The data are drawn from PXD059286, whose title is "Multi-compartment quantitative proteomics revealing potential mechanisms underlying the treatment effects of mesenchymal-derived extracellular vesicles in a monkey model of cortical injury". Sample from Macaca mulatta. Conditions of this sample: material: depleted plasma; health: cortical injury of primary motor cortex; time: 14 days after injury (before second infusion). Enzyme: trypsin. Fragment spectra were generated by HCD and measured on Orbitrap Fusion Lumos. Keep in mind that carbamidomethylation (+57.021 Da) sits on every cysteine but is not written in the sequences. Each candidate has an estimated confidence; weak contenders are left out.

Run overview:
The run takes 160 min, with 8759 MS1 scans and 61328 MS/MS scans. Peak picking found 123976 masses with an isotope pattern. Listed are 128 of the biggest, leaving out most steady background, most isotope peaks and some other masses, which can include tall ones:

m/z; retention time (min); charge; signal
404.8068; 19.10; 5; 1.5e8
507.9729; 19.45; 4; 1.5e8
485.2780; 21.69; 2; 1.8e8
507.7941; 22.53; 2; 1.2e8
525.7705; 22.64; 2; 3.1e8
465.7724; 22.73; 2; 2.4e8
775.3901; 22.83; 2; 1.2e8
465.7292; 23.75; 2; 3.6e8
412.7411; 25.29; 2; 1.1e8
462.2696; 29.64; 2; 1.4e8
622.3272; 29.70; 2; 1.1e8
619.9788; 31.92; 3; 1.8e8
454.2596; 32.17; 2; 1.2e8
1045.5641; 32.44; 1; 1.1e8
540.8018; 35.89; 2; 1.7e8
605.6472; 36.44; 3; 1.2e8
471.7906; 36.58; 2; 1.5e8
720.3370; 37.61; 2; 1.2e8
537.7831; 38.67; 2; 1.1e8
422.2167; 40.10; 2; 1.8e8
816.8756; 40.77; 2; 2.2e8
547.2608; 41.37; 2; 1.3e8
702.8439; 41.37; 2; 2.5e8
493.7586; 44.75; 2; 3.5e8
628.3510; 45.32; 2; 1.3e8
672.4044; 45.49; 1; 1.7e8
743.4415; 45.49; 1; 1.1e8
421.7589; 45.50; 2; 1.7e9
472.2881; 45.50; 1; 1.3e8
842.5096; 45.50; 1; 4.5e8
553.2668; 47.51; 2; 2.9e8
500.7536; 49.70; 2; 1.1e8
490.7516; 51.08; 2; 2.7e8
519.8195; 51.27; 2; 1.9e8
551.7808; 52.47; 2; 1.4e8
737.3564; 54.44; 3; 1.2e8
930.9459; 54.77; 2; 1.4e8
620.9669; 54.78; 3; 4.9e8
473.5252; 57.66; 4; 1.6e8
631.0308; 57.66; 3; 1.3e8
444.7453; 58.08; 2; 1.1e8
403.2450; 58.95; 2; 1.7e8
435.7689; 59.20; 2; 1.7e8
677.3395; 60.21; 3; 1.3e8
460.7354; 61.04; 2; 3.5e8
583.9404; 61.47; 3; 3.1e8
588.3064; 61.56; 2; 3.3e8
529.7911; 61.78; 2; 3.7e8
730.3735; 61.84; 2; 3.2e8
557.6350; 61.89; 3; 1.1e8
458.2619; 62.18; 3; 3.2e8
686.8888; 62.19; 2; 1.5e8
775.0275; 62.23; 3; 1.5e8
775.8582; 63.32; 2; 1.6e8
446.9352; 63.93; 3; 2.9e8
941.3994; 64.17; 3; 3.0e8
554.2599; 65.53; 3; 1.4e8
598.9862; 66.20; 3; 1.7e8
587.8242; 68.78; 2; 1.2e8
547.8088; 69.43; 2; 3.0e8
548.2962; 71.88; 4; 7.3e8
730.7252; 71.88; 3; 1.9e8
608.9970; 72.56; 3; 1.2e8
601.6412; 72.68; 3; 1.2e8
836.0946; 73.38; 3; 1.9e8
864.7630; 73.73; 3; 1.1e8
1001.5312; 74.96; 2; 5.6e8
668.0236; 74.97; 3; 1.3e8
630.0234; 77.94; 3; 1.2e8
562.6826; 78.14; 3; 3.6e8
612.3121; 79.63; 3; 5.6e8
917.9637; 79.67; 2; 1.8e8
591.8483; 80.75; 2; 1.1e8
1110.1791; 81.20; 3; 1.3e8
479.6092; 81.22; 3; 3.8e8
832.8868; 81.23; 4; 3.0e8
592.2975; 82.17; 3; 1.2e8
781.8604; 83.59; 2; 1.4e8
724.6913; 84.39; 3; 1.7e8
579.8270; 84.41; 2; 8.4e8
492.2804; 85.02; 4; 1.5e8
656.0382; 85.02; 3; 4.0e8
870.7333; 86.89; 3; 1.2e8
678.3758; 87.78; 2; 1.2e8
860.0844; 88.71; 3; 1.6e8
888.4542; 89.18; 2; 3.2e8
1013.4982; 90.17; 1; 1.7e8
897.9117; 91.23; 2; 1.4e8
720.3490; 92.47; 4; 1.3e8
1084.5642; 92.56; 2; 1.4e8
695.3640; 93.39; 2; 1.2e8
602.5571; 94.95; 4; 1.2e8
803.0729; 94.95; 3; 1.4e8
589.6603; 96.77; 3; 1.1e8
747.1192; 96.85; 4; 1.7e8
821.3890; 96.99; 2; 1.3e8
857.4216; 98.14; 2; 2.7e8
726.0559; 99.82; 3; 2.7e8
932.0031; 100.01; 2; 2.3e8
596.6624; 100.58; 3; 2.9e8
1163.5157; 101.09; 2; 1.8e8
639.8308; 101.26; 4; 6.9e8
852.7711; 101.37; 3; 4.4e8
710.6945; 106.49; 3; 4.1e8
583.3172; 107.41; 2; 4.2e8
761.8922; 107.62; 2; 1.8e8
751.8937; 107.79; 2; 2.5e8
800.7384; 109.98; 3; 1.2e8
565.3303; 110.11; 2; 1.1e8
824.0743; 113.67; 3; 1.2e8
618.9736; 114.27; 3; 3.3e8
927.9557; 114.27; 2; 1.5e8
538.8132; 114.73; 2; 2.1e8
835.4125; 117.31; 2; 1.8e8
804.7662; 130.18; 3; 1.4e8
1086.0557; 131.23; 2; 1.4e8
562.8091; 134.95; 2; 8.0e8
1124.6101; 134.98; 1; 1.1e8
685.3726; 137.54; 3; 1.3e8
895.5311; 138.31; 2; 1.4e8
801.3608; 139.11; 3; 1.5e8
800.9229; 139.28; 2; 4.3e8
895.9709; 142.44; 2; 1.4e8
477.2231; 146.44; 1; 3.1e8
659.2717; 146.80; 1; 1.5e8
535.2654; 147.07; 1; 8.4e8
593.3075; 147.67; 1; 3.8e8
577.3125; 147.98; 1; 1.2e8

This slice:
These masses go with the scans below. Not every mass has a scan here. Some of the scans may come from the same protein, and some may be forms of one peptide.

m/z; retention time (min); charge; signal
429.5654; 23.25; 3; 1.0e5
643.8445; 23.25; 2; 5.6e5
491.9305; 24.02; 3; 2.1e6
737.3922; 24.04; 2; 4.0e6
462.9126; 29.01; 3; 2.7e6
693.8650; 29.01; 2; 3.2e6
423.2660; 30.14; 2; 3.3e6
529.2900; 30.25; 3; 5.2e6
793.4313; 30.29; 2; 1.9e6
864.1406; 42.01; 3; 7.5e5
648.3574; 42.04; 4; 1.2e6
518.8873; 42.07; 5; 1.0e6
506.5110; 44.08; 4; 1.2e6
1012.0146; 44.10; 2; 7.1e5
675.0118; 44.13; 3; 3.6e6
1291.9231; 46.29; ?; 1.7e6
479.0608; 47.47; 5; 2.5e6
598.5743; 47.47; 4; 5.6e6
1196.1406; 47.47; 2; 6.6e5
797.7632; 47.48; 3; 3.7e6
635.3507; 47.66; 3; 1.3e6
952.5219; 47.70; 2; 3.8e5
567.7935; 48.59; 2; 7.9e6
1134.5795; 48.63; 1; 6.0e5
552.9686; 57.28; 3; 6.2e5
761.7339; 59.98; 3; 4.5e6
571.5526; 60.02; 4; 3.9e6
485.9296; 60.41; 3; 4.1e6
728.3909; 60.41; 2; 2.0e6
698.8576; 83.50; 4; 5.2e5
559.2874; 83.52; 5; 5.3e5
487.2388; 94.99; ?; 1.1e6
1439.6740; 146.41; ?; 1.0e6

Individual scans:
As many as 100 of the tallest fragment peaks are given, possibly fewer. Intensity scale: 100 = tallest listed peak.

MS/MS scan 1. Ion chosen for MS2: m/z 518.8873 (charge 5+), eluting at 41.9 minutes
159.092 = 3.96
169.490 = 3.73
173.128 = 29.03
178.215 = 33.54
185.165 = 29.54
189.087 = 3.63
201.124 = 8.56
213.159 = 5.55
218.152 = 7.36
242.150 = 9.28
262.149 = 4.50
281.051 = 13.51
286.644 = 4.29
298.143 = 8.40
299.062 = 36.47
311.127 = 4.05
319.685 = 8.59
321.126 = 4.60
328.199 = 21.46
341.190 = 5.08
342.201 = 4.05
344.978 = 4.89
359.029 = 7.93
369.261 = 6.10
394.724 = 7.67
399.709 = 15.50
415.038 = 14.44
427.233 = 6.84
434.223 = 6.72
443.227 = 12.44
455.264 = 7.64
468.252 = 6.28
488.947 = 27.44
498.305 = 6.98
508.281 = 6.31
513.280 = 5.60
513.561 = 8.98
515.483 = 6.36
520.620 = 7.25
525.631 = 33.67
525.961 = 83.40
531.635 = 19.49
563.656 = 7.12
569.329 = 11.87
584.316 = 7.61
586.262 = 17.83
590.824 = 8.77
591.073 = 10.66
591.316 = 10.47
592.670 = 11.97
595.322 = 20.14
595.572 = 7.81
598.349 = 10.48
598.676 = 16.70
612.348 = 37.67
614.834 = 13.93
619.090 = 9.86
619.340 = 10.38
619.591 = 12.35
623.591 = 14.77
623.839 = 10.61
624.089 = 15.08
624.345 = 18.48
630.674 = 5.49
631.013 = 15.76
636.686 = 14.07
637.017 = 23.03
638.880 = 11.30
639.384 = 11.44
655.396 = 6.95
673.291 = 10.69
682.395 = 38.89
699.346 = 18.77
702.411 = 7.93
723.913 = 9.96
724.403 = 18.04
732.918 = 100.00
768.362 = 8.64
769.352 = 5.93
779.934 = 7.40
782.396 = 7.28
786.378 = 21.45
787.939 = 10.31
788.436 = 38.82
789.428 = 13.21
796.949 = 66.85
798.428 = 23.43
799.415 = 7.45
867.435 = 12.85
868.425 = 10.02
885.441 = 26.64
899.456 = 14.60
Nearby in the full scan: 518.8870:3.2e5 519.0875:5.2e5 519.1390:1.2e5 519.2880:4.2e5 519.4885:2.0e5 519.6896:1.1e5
Possible sequences:
#1 VLRENADSLQTSLRPHADQLKAK (confidence 0.99)
Source protein: Apolipoprotein A-IV (APOA4, F7FQN6)
Interpreted peaks:
  185.165 a2
  189.087 int(TS)
  201.124 y2-NH3
  213.159 b2
  218.152 y2
  242.150 int(LQ)
  342.201 b6++
  369.261 b3
  399.709 b7++
  434.223 b8-H2O++
  443.227 b8++
  455.264 y12+++
  488.947 y13+++
  498.305 b4
  513.280 int(LREN)
  515.483 parent-NH3^5
  531.635 y14+++
  569.329 y15+++
  595.322 b5-NH3
  612.348 b5
  636.686 y17+++
  637.017 y17+++ isotope
  638.880 y11++
  639.384 y11++ isotope
  682.395 y12++
  702.411 y6
  723.913 y13-H2O++
  724.403 y13-NH3++
  732.918 y13++
  787.939 y14-H2O++
  788.436 y14-NH3++
  796.949 y14++
  867.435 b8-H2O
  868.425 b8-NH3
  885.441 b8

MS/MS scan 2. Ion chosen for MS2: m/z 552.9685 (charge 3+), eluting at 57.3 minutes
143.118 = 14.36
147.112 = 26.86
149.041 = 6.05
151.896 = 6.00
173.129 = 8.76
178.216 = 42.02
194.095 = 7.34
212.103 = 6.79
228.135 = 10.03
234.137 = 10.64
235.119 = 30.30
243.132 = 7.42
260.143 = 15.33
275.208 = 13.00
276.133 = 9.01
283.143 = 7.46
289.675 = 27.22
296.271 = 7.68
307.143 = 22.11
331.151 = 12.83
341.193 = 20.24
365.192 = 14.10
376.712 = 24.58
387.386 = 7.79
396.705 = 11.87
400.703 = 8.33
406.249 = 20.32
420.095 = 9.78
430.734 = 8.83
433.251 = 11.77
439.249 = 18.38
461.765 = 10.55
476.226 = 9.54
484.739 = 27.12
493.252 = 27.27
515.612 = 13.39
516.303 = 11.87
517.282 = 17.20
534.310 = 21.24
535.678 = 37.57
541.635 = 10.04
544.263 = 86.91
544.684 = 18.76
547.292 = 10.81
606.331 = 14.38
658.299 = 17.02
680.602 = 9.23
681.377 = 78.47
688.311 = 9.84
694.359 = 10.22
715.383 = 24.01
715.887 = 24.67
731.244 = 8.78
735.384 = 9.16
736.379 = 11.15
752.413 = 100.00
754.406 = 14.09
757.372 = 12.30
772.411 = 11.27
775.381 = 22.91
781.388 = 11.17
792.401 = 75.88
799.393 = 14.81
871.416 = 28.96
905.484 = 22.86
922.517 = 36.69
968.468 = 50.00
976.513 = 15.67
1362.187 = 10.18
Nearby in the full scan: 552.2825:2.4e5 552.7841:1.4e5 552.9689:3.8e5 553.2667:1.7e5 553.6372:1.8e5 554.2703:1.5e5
Possible sequences:
#1 LNHQLEGLAFQMKK (confidence 0.99)
Source protein: Apolipoprotein A-IV (APOA4, F7FQN6)
Interpreted peaks:
  147.112 y1
  228.135 b2
  260.143 int(MK)
  275.208 y2
  276.133 int(FQ)
  341.193 y5++
  365.192 b3
  376.712 y6++
  396.705 b7++
  406.249 y3
  433.251 y7++
  461.765 y8++
  476.226 b4-NH3
  493.252 b4
  517.282 y4-NH3
  534.310 y4
  547.292 parent-NH3+++
  606.331 b5
  681.377 y5
  715.383 y12++
  715.887 y12++ isotope
  735.384 b6
  752.413 y6
  772.411 y13++
  775.381 b7-NH3
  792.401 b7
  905.484 b8
  922.517 y8
  976.513 b9
Looks chimeric with: HPNVFGFCK, 2+, precursor 553.27. Ions: b2 235.119, y2 307.143, y5 658.299, y6 757.372, b7 799.393, y7 871.416, y8 968.468

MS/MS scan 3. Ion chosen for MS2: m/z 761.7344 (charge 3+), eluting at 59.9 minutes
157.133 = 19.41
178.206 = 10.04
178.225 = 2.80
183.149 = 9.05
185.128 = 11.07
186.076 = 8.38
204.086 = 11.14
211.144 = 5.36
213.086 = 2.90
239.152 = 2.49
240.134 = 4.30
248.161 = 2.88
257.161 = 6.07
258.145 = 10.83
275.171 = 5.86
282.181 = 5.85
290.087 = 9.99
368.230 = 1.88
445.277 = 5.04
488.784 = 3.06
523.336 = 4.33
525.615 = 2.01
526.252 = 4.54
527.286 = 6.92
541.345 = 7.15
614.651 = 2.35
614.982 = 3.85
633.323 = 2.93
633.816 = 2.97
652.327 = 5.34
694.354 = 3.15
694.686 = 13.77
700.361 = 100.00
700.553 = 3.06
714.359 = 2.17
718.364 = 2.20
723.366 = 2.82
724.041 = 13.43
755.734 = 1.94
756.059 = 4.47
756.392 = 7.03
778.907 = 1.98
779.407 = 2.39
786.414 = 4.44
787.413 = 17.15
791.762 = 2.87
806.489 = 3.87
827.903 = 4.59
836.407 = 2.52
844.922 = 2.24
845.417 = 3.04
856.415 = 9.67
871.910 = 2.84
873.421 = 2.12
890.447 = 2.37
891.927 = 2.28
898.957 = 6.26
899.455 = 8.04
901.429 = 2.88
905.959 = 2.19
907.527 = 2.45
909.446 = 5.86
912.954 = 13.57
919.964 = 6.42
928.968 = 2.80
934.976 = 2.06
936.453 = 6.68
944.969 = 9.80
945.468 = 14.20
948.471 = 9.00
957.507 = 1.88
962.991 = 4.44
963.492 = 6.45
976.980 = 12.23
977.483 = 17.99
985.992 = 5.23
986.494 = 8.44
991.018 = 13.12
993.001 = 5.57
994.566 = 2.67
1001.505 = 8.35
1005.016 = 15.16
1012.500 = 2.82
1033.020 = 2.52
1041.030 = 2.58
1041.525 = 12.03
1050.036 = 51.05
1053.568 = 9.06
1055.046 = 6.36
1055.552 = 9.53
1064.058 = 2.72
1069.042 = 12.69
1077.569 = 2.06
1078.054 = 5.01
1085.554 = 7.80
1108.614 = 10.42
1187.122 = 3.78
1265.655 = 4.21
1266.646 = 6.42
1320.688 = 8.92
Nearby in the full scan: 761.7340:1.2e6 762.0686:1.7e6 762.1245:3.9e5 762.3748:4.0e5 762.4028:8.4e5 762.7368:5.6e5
Possible sequences:
#1 LAPLAEDMRGNLRGNTEGLQK (confidence 0.99)
Source protein: Apolipoprotein A-IV (APOA4, F7FQN6)
Interpreted peaks:
  157.133 a2
  185.128 b2
  257.161 y2-H2O
  258.145 y2-NH3
  275.171 y2
  282.181 b3
  445.277 y4
  526.252 int(PLAED)
  700.361 y19+++
  724.041 y20+++
  755.734 parent-H2O+++
  756.059 parent-NH3+++
  756.392 parent-NH3+++ isotope
  778.907 y14-NH3++
  779.407 y14-NH3++ isotope
  787.413 y14++
  836.407 y15-NH3++
  844.922 y15++
  845.417 y15++ isotope
  909.446 y16++
  919.964 b17++
  936.453 y17-NH3++
  944.969 y17++
  945.468 y17++ isotope
  948.471 b18++
  993.001 y18-NH3++
  1001.505 y18++
  1005.016 b19++
  1041.030 y19-H2O++
  1041.525 y19-NH3++
  1050.036 y19++
  1069.042 b20++
  1085.554 y20++

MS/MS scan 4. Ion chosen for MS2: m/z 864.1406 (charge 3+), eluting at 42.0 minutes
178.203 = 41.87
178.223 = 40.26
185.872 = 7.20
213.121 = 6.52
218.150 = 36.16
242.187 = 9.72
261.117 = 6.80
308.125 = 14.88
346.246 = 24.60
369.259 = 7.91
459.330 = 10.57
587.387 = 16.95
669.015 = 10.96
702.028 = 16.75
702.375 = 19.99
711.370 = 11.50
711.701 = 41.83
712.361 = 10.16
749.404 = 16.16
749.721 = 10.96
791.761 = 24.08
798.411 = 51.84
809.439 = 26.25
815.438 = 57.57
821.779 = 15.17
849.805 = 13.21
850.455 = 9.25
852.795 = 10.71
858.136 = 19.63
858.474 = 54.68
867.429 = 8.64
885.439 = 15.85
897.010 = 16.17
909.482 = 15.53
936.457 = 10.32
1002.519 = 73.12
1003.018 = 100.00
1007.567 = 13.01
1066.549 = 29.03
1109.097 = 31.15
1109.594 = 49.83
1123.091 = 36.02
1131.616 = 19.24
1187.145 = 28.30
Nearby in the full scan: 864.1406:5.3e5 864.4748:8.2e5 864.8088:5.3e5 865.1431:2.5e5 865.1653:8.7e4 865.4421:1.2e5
The same neutral mass as scan 1, in a different charge state and at about the same time. The peaks in common include that scan's b3, b8 and y2.
Possible sequences:
#1 VLRENADSLQTSLRPHADQLKAK (confidence 0.90)
Source protein: Apolipoprotein A-IV (APOA4, F7FQN6)
Interpreted peaks:
  218.150 y2
  242.187 int(LK)
  346.246 y3
  369.259 b3
  459.330 y4
  587.387 y5
  798.411 b7
  858.136 parent-H2O+++
  858.474 parent-NH3+++
  867.429 b8-H2O
  885.439 b8
  897.010 y16++
  909.482 b16++
  1002.519 b18++
  1003.018 b18++ isotope
  1007.567 y9
  1066.549 b19++
  1123.091 b20++
  1187.145 b21++

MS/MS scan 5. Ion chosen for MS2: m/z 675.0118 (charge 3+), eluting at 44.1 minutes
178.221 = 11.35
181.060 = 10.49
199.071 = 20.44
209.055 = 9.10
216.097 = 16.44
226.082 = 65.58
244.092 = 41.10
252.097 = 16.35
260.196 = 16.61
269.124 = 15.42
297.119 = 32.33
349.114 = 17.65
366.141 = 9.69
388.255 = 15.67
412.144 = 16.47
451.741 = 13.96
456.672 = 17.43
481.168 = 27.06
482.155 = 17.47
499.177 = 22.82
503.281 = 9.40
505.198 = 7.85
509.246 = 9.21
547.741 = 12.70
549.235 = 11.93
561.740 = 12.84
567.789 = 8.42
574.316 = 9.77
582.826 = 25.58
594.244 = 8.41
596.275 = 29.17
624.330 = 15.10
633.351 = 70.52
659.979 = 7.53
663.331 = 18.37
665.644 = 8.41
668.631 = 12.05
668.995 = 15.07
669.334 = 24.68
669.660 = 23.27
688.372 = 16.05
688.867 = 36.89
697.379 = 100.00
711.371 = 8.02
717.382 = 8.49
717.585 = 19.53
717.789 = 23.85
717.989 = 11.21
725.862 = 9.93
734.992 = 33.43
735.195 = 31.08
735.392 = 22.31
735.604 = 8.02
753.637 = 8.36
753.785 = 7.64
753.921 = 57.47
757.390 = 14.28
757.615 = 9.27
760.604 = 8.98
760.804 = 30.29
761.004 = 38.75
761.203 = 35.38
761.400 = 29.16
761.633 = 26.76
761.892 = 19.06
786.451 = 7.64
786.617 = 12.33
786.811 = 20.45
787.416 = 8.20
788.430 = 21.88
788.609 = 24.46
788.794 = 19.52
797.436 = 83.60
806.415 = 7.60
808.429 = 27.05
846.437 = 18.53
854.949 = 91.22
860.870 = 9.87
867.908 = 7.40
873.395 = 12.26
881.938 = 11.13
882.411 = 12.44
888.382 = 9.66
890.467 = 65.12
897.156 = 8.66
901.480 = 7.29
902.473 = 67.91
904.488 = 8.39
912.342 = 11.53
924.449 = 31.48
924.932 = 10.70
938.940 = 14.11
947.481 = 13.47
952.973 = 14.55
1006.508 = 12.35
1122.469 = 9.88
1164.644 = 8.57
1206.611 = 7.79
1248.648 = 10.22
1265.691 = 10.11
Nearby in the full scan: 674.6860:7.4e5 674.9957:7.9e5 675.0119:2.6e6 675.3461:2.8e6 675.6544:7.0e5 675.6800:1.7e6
Possible sequences:
#1 ENADSLQTSLRPHADQLK (confidence 0.99)
Source protein: Apolipoprotein A-IV (APOA4, F7FQN6)
Interpreted peaks:
  216.097 a2
  226.082 b2-H2O
  244.092 b2
  260.196 y2
  297.119 b3-H2O
  388.255 y3
  412.144 b4-H2O
  499.177 b5-H2O
  503.281 y4
  574.316 y5
  582.826 y10++
  633.351 y11++
  669.334 parent-NH3+++
  688.372 y12-H2O++
  688.867 y12-NH3++
  697.379 y12++
  711.371 y6
  753.921 y13++
  788.430 y14-H2O++
  797.436 y14++
  808.429 y7
  846.437 y15-NH3++
  854.949 y15++
  882.411 b16++
  890.467 y16++
  947.481 y17++
  1164.644 y10
  1265.691 y11

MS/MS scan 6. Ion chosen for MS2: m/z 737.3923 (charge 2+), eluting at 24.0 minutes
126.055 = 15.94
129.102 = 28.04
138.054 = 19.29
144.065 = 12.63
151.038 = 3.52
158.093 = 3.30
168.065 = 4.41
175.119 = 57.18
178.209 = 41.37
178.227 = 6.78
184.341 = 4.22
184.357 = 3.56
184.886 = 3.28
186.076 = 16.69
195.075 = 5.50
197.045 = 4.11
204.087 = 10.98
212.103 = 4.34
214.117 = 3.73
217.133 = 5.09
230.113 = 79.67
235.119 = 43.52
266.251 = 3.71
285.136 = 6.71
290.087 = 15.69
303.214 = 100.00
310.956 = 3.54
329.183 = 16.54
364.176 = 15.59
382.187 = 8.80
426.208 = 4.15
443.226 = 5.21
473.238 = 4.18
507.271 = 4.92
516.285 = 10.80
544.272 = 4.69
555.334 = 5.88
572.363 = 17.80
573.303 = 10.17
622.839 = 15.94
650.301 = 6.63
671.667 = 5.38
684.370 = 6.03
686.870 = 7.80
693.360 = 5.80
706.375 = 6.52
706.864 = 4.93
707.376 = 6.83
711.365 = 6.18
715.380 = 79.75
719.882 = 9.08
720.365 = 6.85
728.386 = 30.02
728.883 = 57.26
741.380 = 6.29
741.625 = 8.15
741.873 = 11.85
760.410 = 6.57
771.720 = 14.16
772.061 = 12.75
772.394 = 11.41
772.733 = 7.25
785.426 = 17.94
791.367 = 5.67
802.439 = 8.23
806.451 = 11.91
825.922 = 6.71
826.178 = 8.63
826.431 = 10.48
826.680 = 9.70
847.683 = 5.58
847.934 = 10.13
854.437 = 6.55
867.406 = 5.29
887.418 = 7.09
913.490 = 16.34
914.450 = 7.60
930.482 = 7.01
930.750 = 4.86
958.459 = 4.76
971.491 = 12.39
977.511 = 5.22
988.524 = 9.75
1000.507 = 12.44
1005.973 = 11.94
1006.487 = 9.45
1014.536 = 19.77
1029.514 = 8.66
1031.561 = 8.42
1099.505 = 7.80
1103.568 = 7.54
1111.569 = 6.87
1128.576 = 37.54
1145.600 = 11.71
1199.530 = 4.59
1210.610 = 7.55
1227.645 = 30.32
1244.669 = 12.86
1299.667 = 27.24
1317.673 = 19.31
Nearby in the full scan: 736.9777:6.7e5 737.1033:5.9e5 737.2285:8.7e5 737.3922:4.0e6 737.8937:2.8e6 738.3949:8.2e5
Possible sequences:
#1 TQVNTQTEQLRR (confidence 0.99)
Source protein: Apolipoprotein A-IV (APOA4, F7FQN6)
Interpreted peaks:
  158.093 y1-NH3
  175.119 y1
  212.103 b2-H2O
  230.113 b2
  329.183 b3
  443.226 b4
  507.271 y8-H2O++
  516.285 y8++
  544.272 b5
  555.334 y4-NH3
  572.363 y4
  573.303 y9++
  622.839 y10++
  684.370 y5-NH3
  686.870 y11++
  728.386 parent-H2O++
  728.883 parent-NH3++
  785.426 y6-NH3
  913.490 y7-NH3
  1014.536 y8-NH3
  1031.561 y8
  1128.576 y9-NH3
  1145.600 y9
  1227.645 y10-NH3
  1244.669 y10
  1299.667 b11

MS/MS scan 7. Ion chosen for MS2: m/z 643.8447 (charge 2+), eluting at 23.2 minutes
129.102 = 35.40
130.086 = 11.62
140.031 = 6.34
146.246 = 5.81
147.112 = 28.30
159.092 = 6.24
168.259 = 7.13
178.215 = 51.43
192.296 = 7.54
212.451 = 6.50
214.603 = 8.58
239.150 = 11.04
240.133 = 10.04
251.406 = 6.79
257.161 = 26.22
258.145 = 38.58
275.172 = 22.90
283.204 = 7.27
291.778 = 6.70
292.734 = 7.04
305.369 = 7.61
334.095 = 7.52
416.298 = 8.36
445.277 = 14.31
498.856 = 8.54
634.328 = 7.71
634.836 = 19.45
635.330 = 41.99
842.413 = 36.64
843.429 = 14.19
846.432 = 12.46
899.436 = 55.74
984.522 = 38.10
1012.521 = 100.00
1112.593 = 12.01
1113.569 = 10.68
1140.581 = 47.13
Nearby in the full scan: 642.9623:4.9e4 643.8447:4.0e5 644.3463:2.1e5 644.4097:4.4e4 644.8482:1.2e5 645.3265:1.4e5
Possible sequences:
#1 GNLRGNTEGLQK (confidence 0.90)
Source protein: Apolipoprotein A-IV (APOA4, F7FQN6)
Interpreted peaks:
  129.102 y1-H2O
  130.086 y1-NH3
  147.112 y1
  257.161 a3
  258.145 y2-NH3
  275.172 y2
  445.277 y4
  634.836 parent-H2O++
  635.330 parent-NH3++
  842.413 b8
  846.432 y8
  899.436 b9
  984.522 y9-H2O
  1012.521 b10
  1140.581 b11

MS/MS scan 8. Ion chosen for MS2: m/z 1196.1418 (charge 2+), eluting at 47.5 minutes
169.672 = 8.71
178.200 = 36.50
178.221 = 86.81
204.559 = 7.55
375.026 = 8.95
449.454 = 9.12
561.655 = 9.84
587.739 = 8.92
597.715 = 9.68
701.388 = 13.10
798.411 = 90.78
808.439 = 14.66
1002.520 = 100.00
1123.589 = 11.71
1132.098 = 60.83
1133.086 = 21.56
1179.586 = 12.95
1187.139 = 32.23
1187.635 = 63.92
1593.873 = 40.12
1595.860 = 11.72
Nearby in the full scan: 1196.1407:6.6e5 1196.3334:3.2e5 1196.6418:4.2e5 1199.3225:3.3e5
Relative to scan 4, the neutral mass is about 199.13 Da lighter. Recurring here: that scan's b7 and b18++. Shifted by that mass: that scan's y9 to 808.439 (y7 here).
Possible sequences:
#1 VLRENADSLQTSLRPHADQLK (confidence 0.60)
#2 another sequence or form (confidence 0.40)
Source protein: Apolipoprotein A-IV (APOA4, F7FQN6), if the peptide is right
Interpreted peaks:
  798.411 b7
  808.439 y7
  1002.520 b18++
  1187.139 parent-H2O++
  1187.635 parent-NH3++
  1593.873 y14

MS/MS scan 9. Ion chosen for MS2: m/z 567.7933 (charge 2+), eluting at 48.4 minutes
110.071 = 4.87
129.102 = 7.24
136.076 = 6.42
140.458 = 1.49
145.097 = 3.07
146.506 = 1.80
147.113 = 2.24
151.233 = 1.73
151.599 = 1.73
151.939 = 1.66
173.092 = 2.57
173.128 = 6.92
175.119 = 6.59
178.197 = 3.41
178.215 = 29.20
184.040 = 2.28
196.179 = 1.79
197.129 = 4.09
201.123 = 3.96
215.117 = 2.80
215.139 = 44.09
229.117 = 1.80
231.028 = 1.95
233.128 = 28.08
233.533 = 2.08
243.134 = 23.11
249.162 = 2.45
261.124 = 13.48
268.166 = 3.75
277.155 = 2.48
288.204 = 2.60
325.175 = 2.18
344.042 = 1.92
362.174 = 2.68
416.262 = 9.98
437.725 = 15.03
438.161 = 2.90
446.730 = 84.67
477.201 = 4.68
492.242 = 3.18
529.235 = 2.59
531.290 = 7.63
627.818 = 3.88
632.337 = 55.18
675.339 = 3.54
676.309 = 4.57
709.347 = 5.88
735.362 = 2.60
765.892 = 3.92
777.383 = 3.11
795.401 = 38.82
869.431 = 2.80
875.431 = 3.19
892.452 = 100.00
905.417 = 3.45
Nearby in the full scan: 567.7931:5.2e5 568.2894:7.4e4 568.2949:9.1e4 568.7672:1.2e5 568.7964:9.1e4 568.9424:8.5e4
Possible sequences:
#1 LEPYTDQLR (confidence 0.99)
Source protein: Apolipoprotein A-IV (APOA4, F7FQN6)
Interpreted peaks:
  136.076 imm Y
  175.119 y1
  215.139 a2
  233.128 int(PY-CO)
  243.134 b2
  261.124 int(PY)
  288.204 y2
  362.174 int(PYT)
  416.262 y3
  437.725 y7-H2O++
  446.730 y7++
  477.201 int(PYTD)
  531.290 y4
  632.337 y5
  795.401 y6
  875.431 y7-NH3
  892.452 y7

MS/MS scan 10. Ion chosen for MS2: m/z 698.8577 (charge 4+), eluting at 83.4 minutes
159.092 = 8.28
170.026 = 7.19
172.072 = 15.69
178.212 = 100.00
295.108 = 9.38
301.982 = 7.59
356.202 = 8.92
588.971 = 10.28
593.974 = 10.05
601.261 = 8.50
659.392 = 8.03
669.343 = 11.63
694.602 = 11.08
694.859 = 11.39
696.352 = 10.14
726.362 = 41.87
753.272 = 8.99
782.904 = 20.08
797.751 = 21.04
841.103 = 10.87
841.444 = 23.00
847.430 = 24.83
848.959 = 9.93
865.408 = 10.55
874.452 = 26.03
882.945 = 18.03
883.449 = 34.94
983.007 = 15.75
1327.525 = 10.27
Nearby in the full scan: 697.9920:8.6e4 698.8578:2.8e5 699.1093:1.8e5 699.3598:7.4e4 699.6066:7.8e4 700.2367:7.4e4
Possible sequences:
#1 GNTEGLQKSLAELGGHLDRHVEEFR (confidence 0.90)
Source protein: Apolipoprotein A-IV (APOA4, F7FQN6)
Interpreted peaks:
  172.072 b2
  588.971 y15+++
  669.343 y10++
  694.602 parent-NH3++++
  694.859 parent-NH3++++ isotope
  726.362 y12++
  782.904 y13++
  797.751 y21+++
  847.430 y14++
  874.452 y23+++
  882.945 y15++
  883.449 y15++ isotope
  983.007 y17++

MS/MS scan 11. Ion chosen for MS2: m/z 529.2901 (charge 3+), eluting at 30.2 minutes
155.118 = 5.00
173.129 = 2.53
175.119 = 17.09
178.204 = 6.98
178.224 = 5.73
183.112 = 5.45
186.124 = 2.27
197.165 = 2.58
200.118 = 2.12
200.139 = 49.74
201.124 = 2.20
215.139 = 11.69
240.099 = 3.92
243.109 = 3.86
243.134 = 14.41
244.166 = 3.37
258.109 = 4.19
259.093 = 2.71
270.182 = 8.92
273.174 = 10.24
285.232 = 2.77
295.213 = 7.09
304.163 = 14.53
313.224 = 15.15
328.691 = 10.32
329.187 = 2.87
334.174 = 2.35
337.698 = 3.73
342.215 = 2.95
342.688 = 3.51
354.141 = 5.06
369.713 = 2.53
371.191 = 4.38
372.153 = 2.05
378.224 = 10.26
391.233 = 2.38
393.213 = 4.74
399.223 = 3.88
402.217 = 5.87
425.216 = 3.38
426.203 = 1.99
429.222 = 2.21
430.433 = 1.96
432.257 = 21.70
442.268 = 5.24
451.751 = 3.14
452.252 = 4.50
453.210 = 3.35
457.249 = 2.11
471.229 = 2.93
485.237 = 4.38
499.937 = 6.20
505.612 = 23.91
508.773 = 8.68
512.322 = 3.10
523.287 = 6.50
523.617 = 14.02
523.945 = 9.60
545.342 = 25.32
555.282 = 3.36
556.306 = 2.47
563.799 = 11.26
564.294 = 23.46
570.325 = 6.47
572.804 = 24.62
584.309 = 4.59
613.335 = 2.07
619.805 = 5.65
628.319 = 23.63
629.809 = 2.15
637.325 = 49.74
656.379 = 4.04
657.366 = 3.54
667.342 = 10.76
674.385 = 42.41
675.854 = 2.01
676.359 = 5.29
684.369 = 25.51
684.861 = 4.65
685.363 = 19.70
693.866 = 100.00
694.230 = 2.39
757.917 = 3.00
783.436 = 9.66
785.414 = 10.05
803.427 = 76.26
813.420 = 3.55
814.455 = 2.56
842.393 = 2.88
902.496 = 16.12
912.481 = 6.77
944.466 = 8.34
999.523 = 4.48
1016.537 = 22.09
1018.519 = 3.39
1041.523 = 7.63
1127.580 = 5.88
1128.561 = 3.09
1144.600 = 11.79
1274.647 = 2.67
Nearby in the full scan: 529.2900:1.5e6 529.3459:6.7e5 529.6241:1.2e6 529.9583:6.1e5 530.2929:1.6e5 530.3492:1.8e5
Possible sequences:
#1 AKIEQNVEELKER (confidence 0.99)
Source protein: Apolipoprotein A-IV (APOA4, F7FQN6)
Interpreted peaks:
  175.119 y1
  183.112 b2-NH3
  200.139 b2
  215.139 int(IE-CO)
  240.099 int(EQ-H2O)
  243.109 int(QN)
  243.134 int(IE)
  258.109 int(EQ)
  259.093 int(EE)
  273.174 y4++
  285.232 a3
  295.213 b3-H2O
  304.163 y2
  313.224 b3
  328.691 y5-H2O++
  334.174 b6-NH3++
  337.698 y5++
  342.688 b6++
  354.141 int(EQN-H2O)
  371.191 int(IEQ)
  372.153 int(EQN)
  393.213 y6-H2O++
  402.217 y6++
  425.216 y10+++
  432.257 y3
  442.268 b4
  451.751 y7++
  485.237 int(IEQN)
  505.612 y12+++
  508.773 y8++
  523.287 parent-H2O+++
  523.617 parent-NH3+++
  545.342 y4
  563.799 y9-H2O++
  564.294 y9-NH3++
  570.325 b5
  572.804 y9++
  628.319 y10-H2O++
  637.325 y10++
  656.379 y5-H2O
  667.342 b6-NH3
  674.385 y5
  684.369 b6
  684.861 y11-H2O++
  693.866 y11++
  757.917 y12++
  783.436 b7
  785.414 y6-H2O
  803.427 y6
  902.496 y7
  912.481 b8
  1016.537 y8
  1041.523 b9
  1127.580 y9-NH3
  1144.600 y9

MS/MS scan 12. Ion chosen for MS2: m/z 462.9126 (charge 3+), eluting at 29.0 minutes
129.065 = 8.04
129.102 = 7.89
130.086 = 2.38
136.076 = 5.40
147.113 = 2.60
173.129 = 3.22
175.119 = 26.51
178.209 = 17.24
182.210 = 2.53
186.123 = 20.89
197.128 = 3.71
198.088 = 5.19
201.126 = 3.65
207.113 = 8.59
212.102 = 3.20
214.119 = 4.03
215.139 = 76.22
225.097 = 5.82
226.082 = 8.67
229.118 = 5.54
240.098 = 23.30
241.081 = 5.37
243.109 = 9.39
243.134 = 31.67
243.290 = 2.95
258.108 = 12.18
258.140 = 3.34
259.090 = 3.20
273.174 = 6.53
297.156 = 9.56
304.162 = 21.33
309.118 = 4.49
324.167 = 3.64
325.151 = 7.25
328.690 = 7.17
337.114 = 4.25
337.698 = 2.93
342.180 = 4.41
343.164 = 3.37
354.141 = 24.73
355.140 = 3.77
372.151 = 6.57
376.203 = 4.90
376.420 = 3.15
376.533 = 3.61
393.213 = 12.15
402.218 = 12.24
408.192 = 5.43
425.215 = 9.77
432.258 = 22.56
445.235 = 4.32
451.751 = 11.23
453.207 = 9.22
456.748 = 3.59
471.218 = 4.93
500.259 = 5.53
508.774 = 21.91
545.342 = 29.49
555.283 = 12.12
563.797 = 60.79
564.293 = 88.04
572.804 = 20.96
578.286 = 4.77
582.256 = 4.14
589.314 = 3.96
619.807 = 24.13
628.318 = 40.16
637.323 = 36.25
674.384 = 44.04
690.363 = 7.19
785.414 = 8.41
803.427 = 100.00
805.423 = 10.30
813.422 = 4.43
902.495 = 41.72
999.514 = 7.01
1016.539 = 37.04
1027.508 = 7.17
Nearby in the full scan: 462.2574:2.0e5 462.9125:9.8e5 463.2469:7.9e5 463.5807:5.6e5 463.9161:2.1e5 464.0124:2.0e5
Relative to scan 11, the neutral mass is about 199.13 Da lighter. Recurring here: scan 11's y6++, y7, y7++, y8, y8++, y9++, y10++ and y10+++. Moved by the same mass: scan 11's b4 to 243.134 (b2 here).
Possible sequences:
#1 IEQNVEELKER (confidence 0.99)
Source protein: Apolipoprotein A-IV (APOA4, F7FQN6)
Interpreted peaks:
  175.119 y1
  186.123 int(NV-CO)
  201.126 int(VE-CO)
  214.119 int(NV)
  215.139 a2
  229.118 int(VE)
  240.098 int(EQ-H2O)
  243.109 int(QN)
  243.134 b2
  258.108 int(EQ)
  273.174 y4++
  304.162 y2
  325.151 int(NVE-H2O)
  328.690 y5-H2O++
  337.698 y5++
  342.180 int(QNV)
  343.164 int(NVE)
  354.141 int(EQN-H2O)
  372.151 int(EQN)
  393.213 y6-H2O++
  402.218 y6++
  425.215 y10+++
  432.258 y3
  451.751 y7++
  471.218 int(EQNV)
  500.259 y8-NH3++
  508.774 y8++
  545.342 y4
  563.797 y9-H2O++
  564.293 y9-NH3++
  572.804 y9++
  628.318 y10-H2O++
  637.323 y10++
  674.384 y5
  785.414 y6-H2O
  803.427 y6
  902.495 y7
  999.514 y8-NH3
  1016.539 y8

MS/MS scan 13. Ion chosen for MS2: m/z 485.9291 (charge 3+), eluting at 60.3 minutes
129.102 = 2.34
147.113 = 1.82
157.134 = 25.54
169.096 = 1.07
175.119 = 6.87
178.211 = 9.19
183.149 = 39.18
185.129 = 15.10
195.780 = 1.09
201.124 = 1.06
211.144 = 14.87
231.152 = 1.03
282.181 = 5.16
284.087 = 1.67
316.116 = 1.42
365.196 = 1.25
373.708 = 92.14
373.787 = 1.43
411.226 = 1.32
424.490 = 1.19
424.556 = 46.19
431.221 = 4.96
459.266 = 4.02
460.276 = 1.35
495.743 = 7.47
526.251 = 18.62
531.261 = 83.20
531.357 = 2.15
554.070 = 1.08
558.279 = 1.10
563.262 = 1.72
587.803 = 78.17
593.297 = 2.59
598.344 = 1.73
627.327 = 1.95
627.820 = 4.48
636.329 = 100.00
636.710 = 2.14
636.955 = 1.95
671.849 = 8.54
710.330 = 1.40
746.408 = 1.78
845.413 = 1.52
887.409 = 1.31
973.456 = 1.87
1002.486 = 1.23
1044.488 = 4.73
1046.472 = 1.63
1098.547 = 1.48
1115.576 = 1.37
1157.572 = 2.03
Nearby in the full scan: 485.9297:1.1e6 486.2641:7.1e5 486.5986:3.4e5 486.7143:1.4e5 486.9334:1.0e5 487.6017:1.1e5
Against scan 3, this peptide measures about 827.42 Da lighter. Recurring here: scan 3's b2 and b3. Shifted by that mass, divided by the ion's charge: scan 3's y14++ to 373.708 (y6++ here), y15++ to 431.221 (y7++ here), y16++ to 495.743 (y8++ here), y17++ to 531.261 (y9++ here), y18++ to 587.803 (y10++ here).
Possible sequences:
#1 LAPLAEDMRGNLR (confidence 0.99)
Source protein: Apolipoprotein A-IV (APOA4, F7FQN6)
Interpreted peaks:
  157.134 a2
  169.096 int(AP)
  175.119 y1
  183.149 int(PL-CO)
  185.129 b2
  211.144 int(PL)
  282.181 b3
  316.116 int(AED)
  365.196 y6-NH3++
  373.708 y6++
  411.226 int(PLAE)
  424.556 y11+++
  431.221 y7++
  459.266 y4
  495.743 y8++
  526.251 int(PLAED)
  531.261 y9++
  587.803 y10++
  598.344 y5-NH3
  627.327 y11-H2O++
  627.820 y11-NH3++
  636.329 y11++
  671.849 y12++
  746.408 y6
  973.456 y8-NH3
  1044.488 y9-NH3
  1157.572 y10-NH3

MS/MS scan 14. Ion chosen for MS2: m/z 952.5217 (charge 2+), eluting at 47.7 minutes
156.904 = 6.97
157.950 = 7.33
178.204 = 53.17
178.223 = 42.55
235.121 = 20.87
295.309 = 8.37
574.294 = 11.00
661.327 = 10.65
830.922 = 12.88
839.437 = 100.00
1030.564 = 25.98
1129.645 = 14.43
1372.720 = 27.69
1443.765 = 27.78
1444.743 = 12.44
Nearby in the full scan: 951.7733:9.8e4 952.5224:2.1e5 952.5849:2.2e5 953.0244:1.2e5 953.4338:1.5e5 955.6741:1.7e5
Possible sequences:
#1 LLPHANEVSQKIGENVR (confidence 0.90)
Source protein: Apolipoprotein A-IV (APOA4, F7FQN6)
Interpreted peaks:
  235.121 int(PH)
  574.294 y5
  830.922 y15-NH3++
  839.437 y15++
  1030.564 y9
  1372.720 y12
  1443.765 y13

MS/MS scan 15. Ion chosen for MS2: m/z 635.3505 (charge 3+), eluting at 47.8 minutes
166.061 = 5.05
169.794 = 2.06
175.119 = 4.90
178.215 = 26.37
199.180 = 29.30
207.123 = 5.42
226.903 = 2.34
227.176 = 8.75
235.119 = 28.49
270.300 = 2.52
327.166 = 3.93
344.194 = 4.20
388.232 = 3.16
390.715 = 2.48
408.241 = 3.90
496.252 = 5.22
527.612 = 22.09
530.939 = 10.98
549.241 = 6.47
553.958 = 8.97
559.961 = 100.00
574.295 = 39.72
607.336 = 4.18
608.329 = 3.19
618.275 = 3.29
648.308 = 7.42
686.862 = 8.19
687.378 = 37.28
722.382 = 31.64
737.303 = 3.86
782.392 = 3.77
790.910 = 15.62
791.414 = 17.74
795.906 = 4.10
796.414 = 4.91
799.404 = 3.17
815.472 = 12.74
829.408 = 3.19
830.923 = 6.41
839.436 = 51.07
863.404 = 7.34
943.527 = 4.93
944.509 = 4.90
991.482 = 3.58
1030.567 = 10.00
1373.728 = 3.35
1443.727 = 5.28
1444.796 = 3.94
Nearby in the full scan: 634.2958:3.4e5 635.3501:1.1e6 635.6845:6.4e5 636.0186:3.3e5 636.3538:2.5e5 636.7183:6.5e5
Same neutral mass as scan 14, at another charge and at about the same time. Shared peaks include that scan's y5, y9 and y15++.
Possible sequences:
#1 LLPHANEVSQKIGENVR (confidence 0.99)
Source protein: Apolipoprotein A-IV (APOA4, F7FQN6)
Interpreted peaks:
  175.119 y1
  199.180 a2
  207.123 int(PH-CO)
  227.176 b2
  235.119 int(PH)
  344.194 y6++
  388.232 y3
  408.241 y7++
  527.612 y14+++
  549.241 int(PHANE)
  559.961 y15+++
  574.295 y5
  648.308 int(PHANEV)
  686.862 y12++
  687.378 y6
  722.382 y13++
  782.392 y14-NH3++
  790.910 y14++
  791.414 y14++ isotope
  815.472 y7
  830.923 y15-NH3++
  839.436 y15++
  943.527 y8
  1030.567 y9

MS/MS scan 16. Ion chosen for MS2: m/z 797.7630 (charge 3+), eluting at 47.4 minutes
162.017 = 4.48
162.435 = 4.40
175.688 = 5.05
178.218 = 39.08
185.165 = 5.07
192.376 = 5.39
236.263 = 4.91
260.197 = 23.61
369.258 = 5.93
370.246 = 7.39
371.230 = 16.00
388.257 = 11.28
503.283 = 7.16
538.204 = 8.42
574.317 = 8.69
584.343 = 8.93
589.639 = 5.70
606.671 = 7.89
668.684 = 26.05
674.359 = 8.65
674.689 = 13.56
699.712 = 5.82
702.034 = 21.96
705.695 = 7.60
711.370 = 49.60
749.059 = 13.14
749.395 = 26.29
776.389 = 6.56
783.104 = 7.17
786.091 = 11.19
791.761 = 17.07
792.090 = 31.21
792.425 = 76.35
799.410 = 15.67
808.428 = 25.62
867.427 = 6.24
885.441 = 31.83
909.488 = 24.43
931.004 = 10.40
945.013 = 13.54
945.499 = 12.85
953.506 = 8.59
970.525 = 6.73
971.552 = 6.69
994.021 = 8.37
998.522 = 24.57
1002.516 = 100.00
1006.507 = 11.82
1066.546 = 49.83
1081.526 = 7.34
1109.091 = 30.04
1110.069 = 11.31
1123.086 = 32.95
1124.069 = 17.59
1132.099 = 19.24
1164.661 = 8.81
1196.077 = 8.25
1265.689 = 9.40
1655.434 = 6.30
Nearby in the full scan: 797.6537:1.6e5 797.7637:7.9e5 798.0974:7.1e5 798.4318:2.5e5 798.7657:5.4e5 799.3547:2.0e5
Against scan 4, this peptide measures about 199.13 Da lighter. Shared peaks include scan 4's b3, b8, b16++, b18++, b19++ and b20++. Moved by the same mass: scan 4's y4 to 260.197 (y2 here), y5 to 388.257 (y3 here), y9 to 808.428 (y7 here).
Possible sequences:
#1 VLRENADSLQTSLRPHADQLK (confidence 0.99)
Source protein: Apolipoprotein A-IV (APOA4, F7FQN6)
Interpreted peaks:
  185.165 a2
  260.197 y2
  369.258 b3
  370.246 y3-H2O
  371.230 y3-NH3
  388.257 y3
  503.283 y4
  574.317 y5
  711.370 y6
  791.761 parent-H2O+++
  792.090 parent-NH3+++
  792.425 b14++
  808.428 y7
  867.427 b8-H2O
  885.441 b8
  909.488 b16++
  945.013 b17++
  970.525 a9
  994.021 b18-NH3++
  998.522 b9
  1002.516 b18++
  1066.546 b19++
  1123.086 b20++
  1164.661 y10
  1265.689 y11

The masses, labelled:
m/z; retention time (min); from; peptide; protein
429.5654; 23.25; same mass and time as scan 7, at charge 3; GNLRGNTEGLQK; APOA4
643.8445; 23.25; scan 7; GNLRGNTEGLQK; APOA4
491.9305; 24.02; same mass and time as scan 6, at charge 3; TQVNTQTEQLRR; APOA4
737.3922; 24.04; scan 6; TQVNTQTEQLRR; APOA4
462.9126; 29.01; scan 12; IEQNVEELKER; APOA4
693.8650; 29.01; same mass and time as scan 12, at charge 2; IEQNVEELKER; APOA4
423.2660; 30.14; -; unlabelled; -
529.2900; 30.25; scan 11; AKIEQNVEELKER; APOA4
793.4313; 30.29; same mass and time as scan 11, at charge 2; AKIEQNVEELKER; APOA4
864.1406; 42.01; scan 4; VLRENADSLQTSLRPHADQLKAK; APOA4
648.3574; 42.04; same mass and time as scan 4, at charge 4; VLRENADSLQTSLRPHADQLKAK; APOA4
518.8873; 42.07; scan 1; VLRENADSLQTSLRPHADQLKAK; APOA4
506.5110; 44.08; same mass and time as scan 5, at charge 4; ENADSLQTSLRPHADQLK; APOA4
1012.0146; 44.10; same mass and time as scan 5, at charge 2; ENADSLQTSLRPHADQLK; APOA4
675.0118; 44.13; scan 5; ENADSLQTSLRPHADQLK; APOA4
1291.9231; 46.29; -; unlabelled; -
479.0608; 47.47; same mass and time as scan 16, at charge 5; VLRENADSLQTSLRPHADQLK; APOA4
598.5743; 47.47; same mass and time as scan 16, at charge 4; VLRENADSLQTSLRPHADQLK; APOA4
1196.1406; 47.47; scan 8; VLRENADSLQTSLRPHADQLK (uncertain); APOA4, if the peptide is right
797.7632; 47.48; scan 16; VLRENADSLQTSLRPHADQLK; APOA4
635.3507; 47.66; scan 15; LLPHANEVSQKIGENVR; APOA4
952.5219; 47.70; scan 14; LLPHANEVSQKIGENVR; APOA4
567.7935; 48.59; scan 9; LEPYTDQLR; APOA4
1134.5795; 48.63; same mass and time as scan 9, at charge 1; LEPYTDQLR; APOA4
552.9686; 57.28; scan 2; LNHQLEGLAFQMKK; APOA4
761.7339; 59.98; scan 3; LAPLAEDMRGNLRGNTEGLQK; APOA4
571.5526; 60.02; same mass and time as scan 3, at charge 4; LAPLAEDMRGNLRGNTEGLQK; APOA4
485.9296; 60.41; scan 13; LAPLAEDMRGNLR; APOA4
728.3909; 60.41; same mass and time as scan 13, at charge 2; LAPLAEDMRGNLR; APOA4
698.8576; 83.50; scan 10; GNTEGLQKSLAELGGHLDRHVEEFR; APOA4
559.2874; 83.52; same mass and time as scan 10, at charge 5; GNTEGLQKSLAELGGHLDRHVEEFR; APOA4
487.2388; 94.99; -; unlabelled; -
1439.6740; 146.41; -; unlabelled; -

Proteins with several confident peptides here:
- Scans 1, 2, 3, 4, 5, 6, 7, 9, 10, 11, 12, 13, 14, 15 and 16: 13 peptides of Apolipoprotein A-IV (APOA4, F7FQN6). These scans cover residues 113-129, 135-155, 167-200, 234-247 and 267-304 of its 441 residues. Scan 8 may belong here too.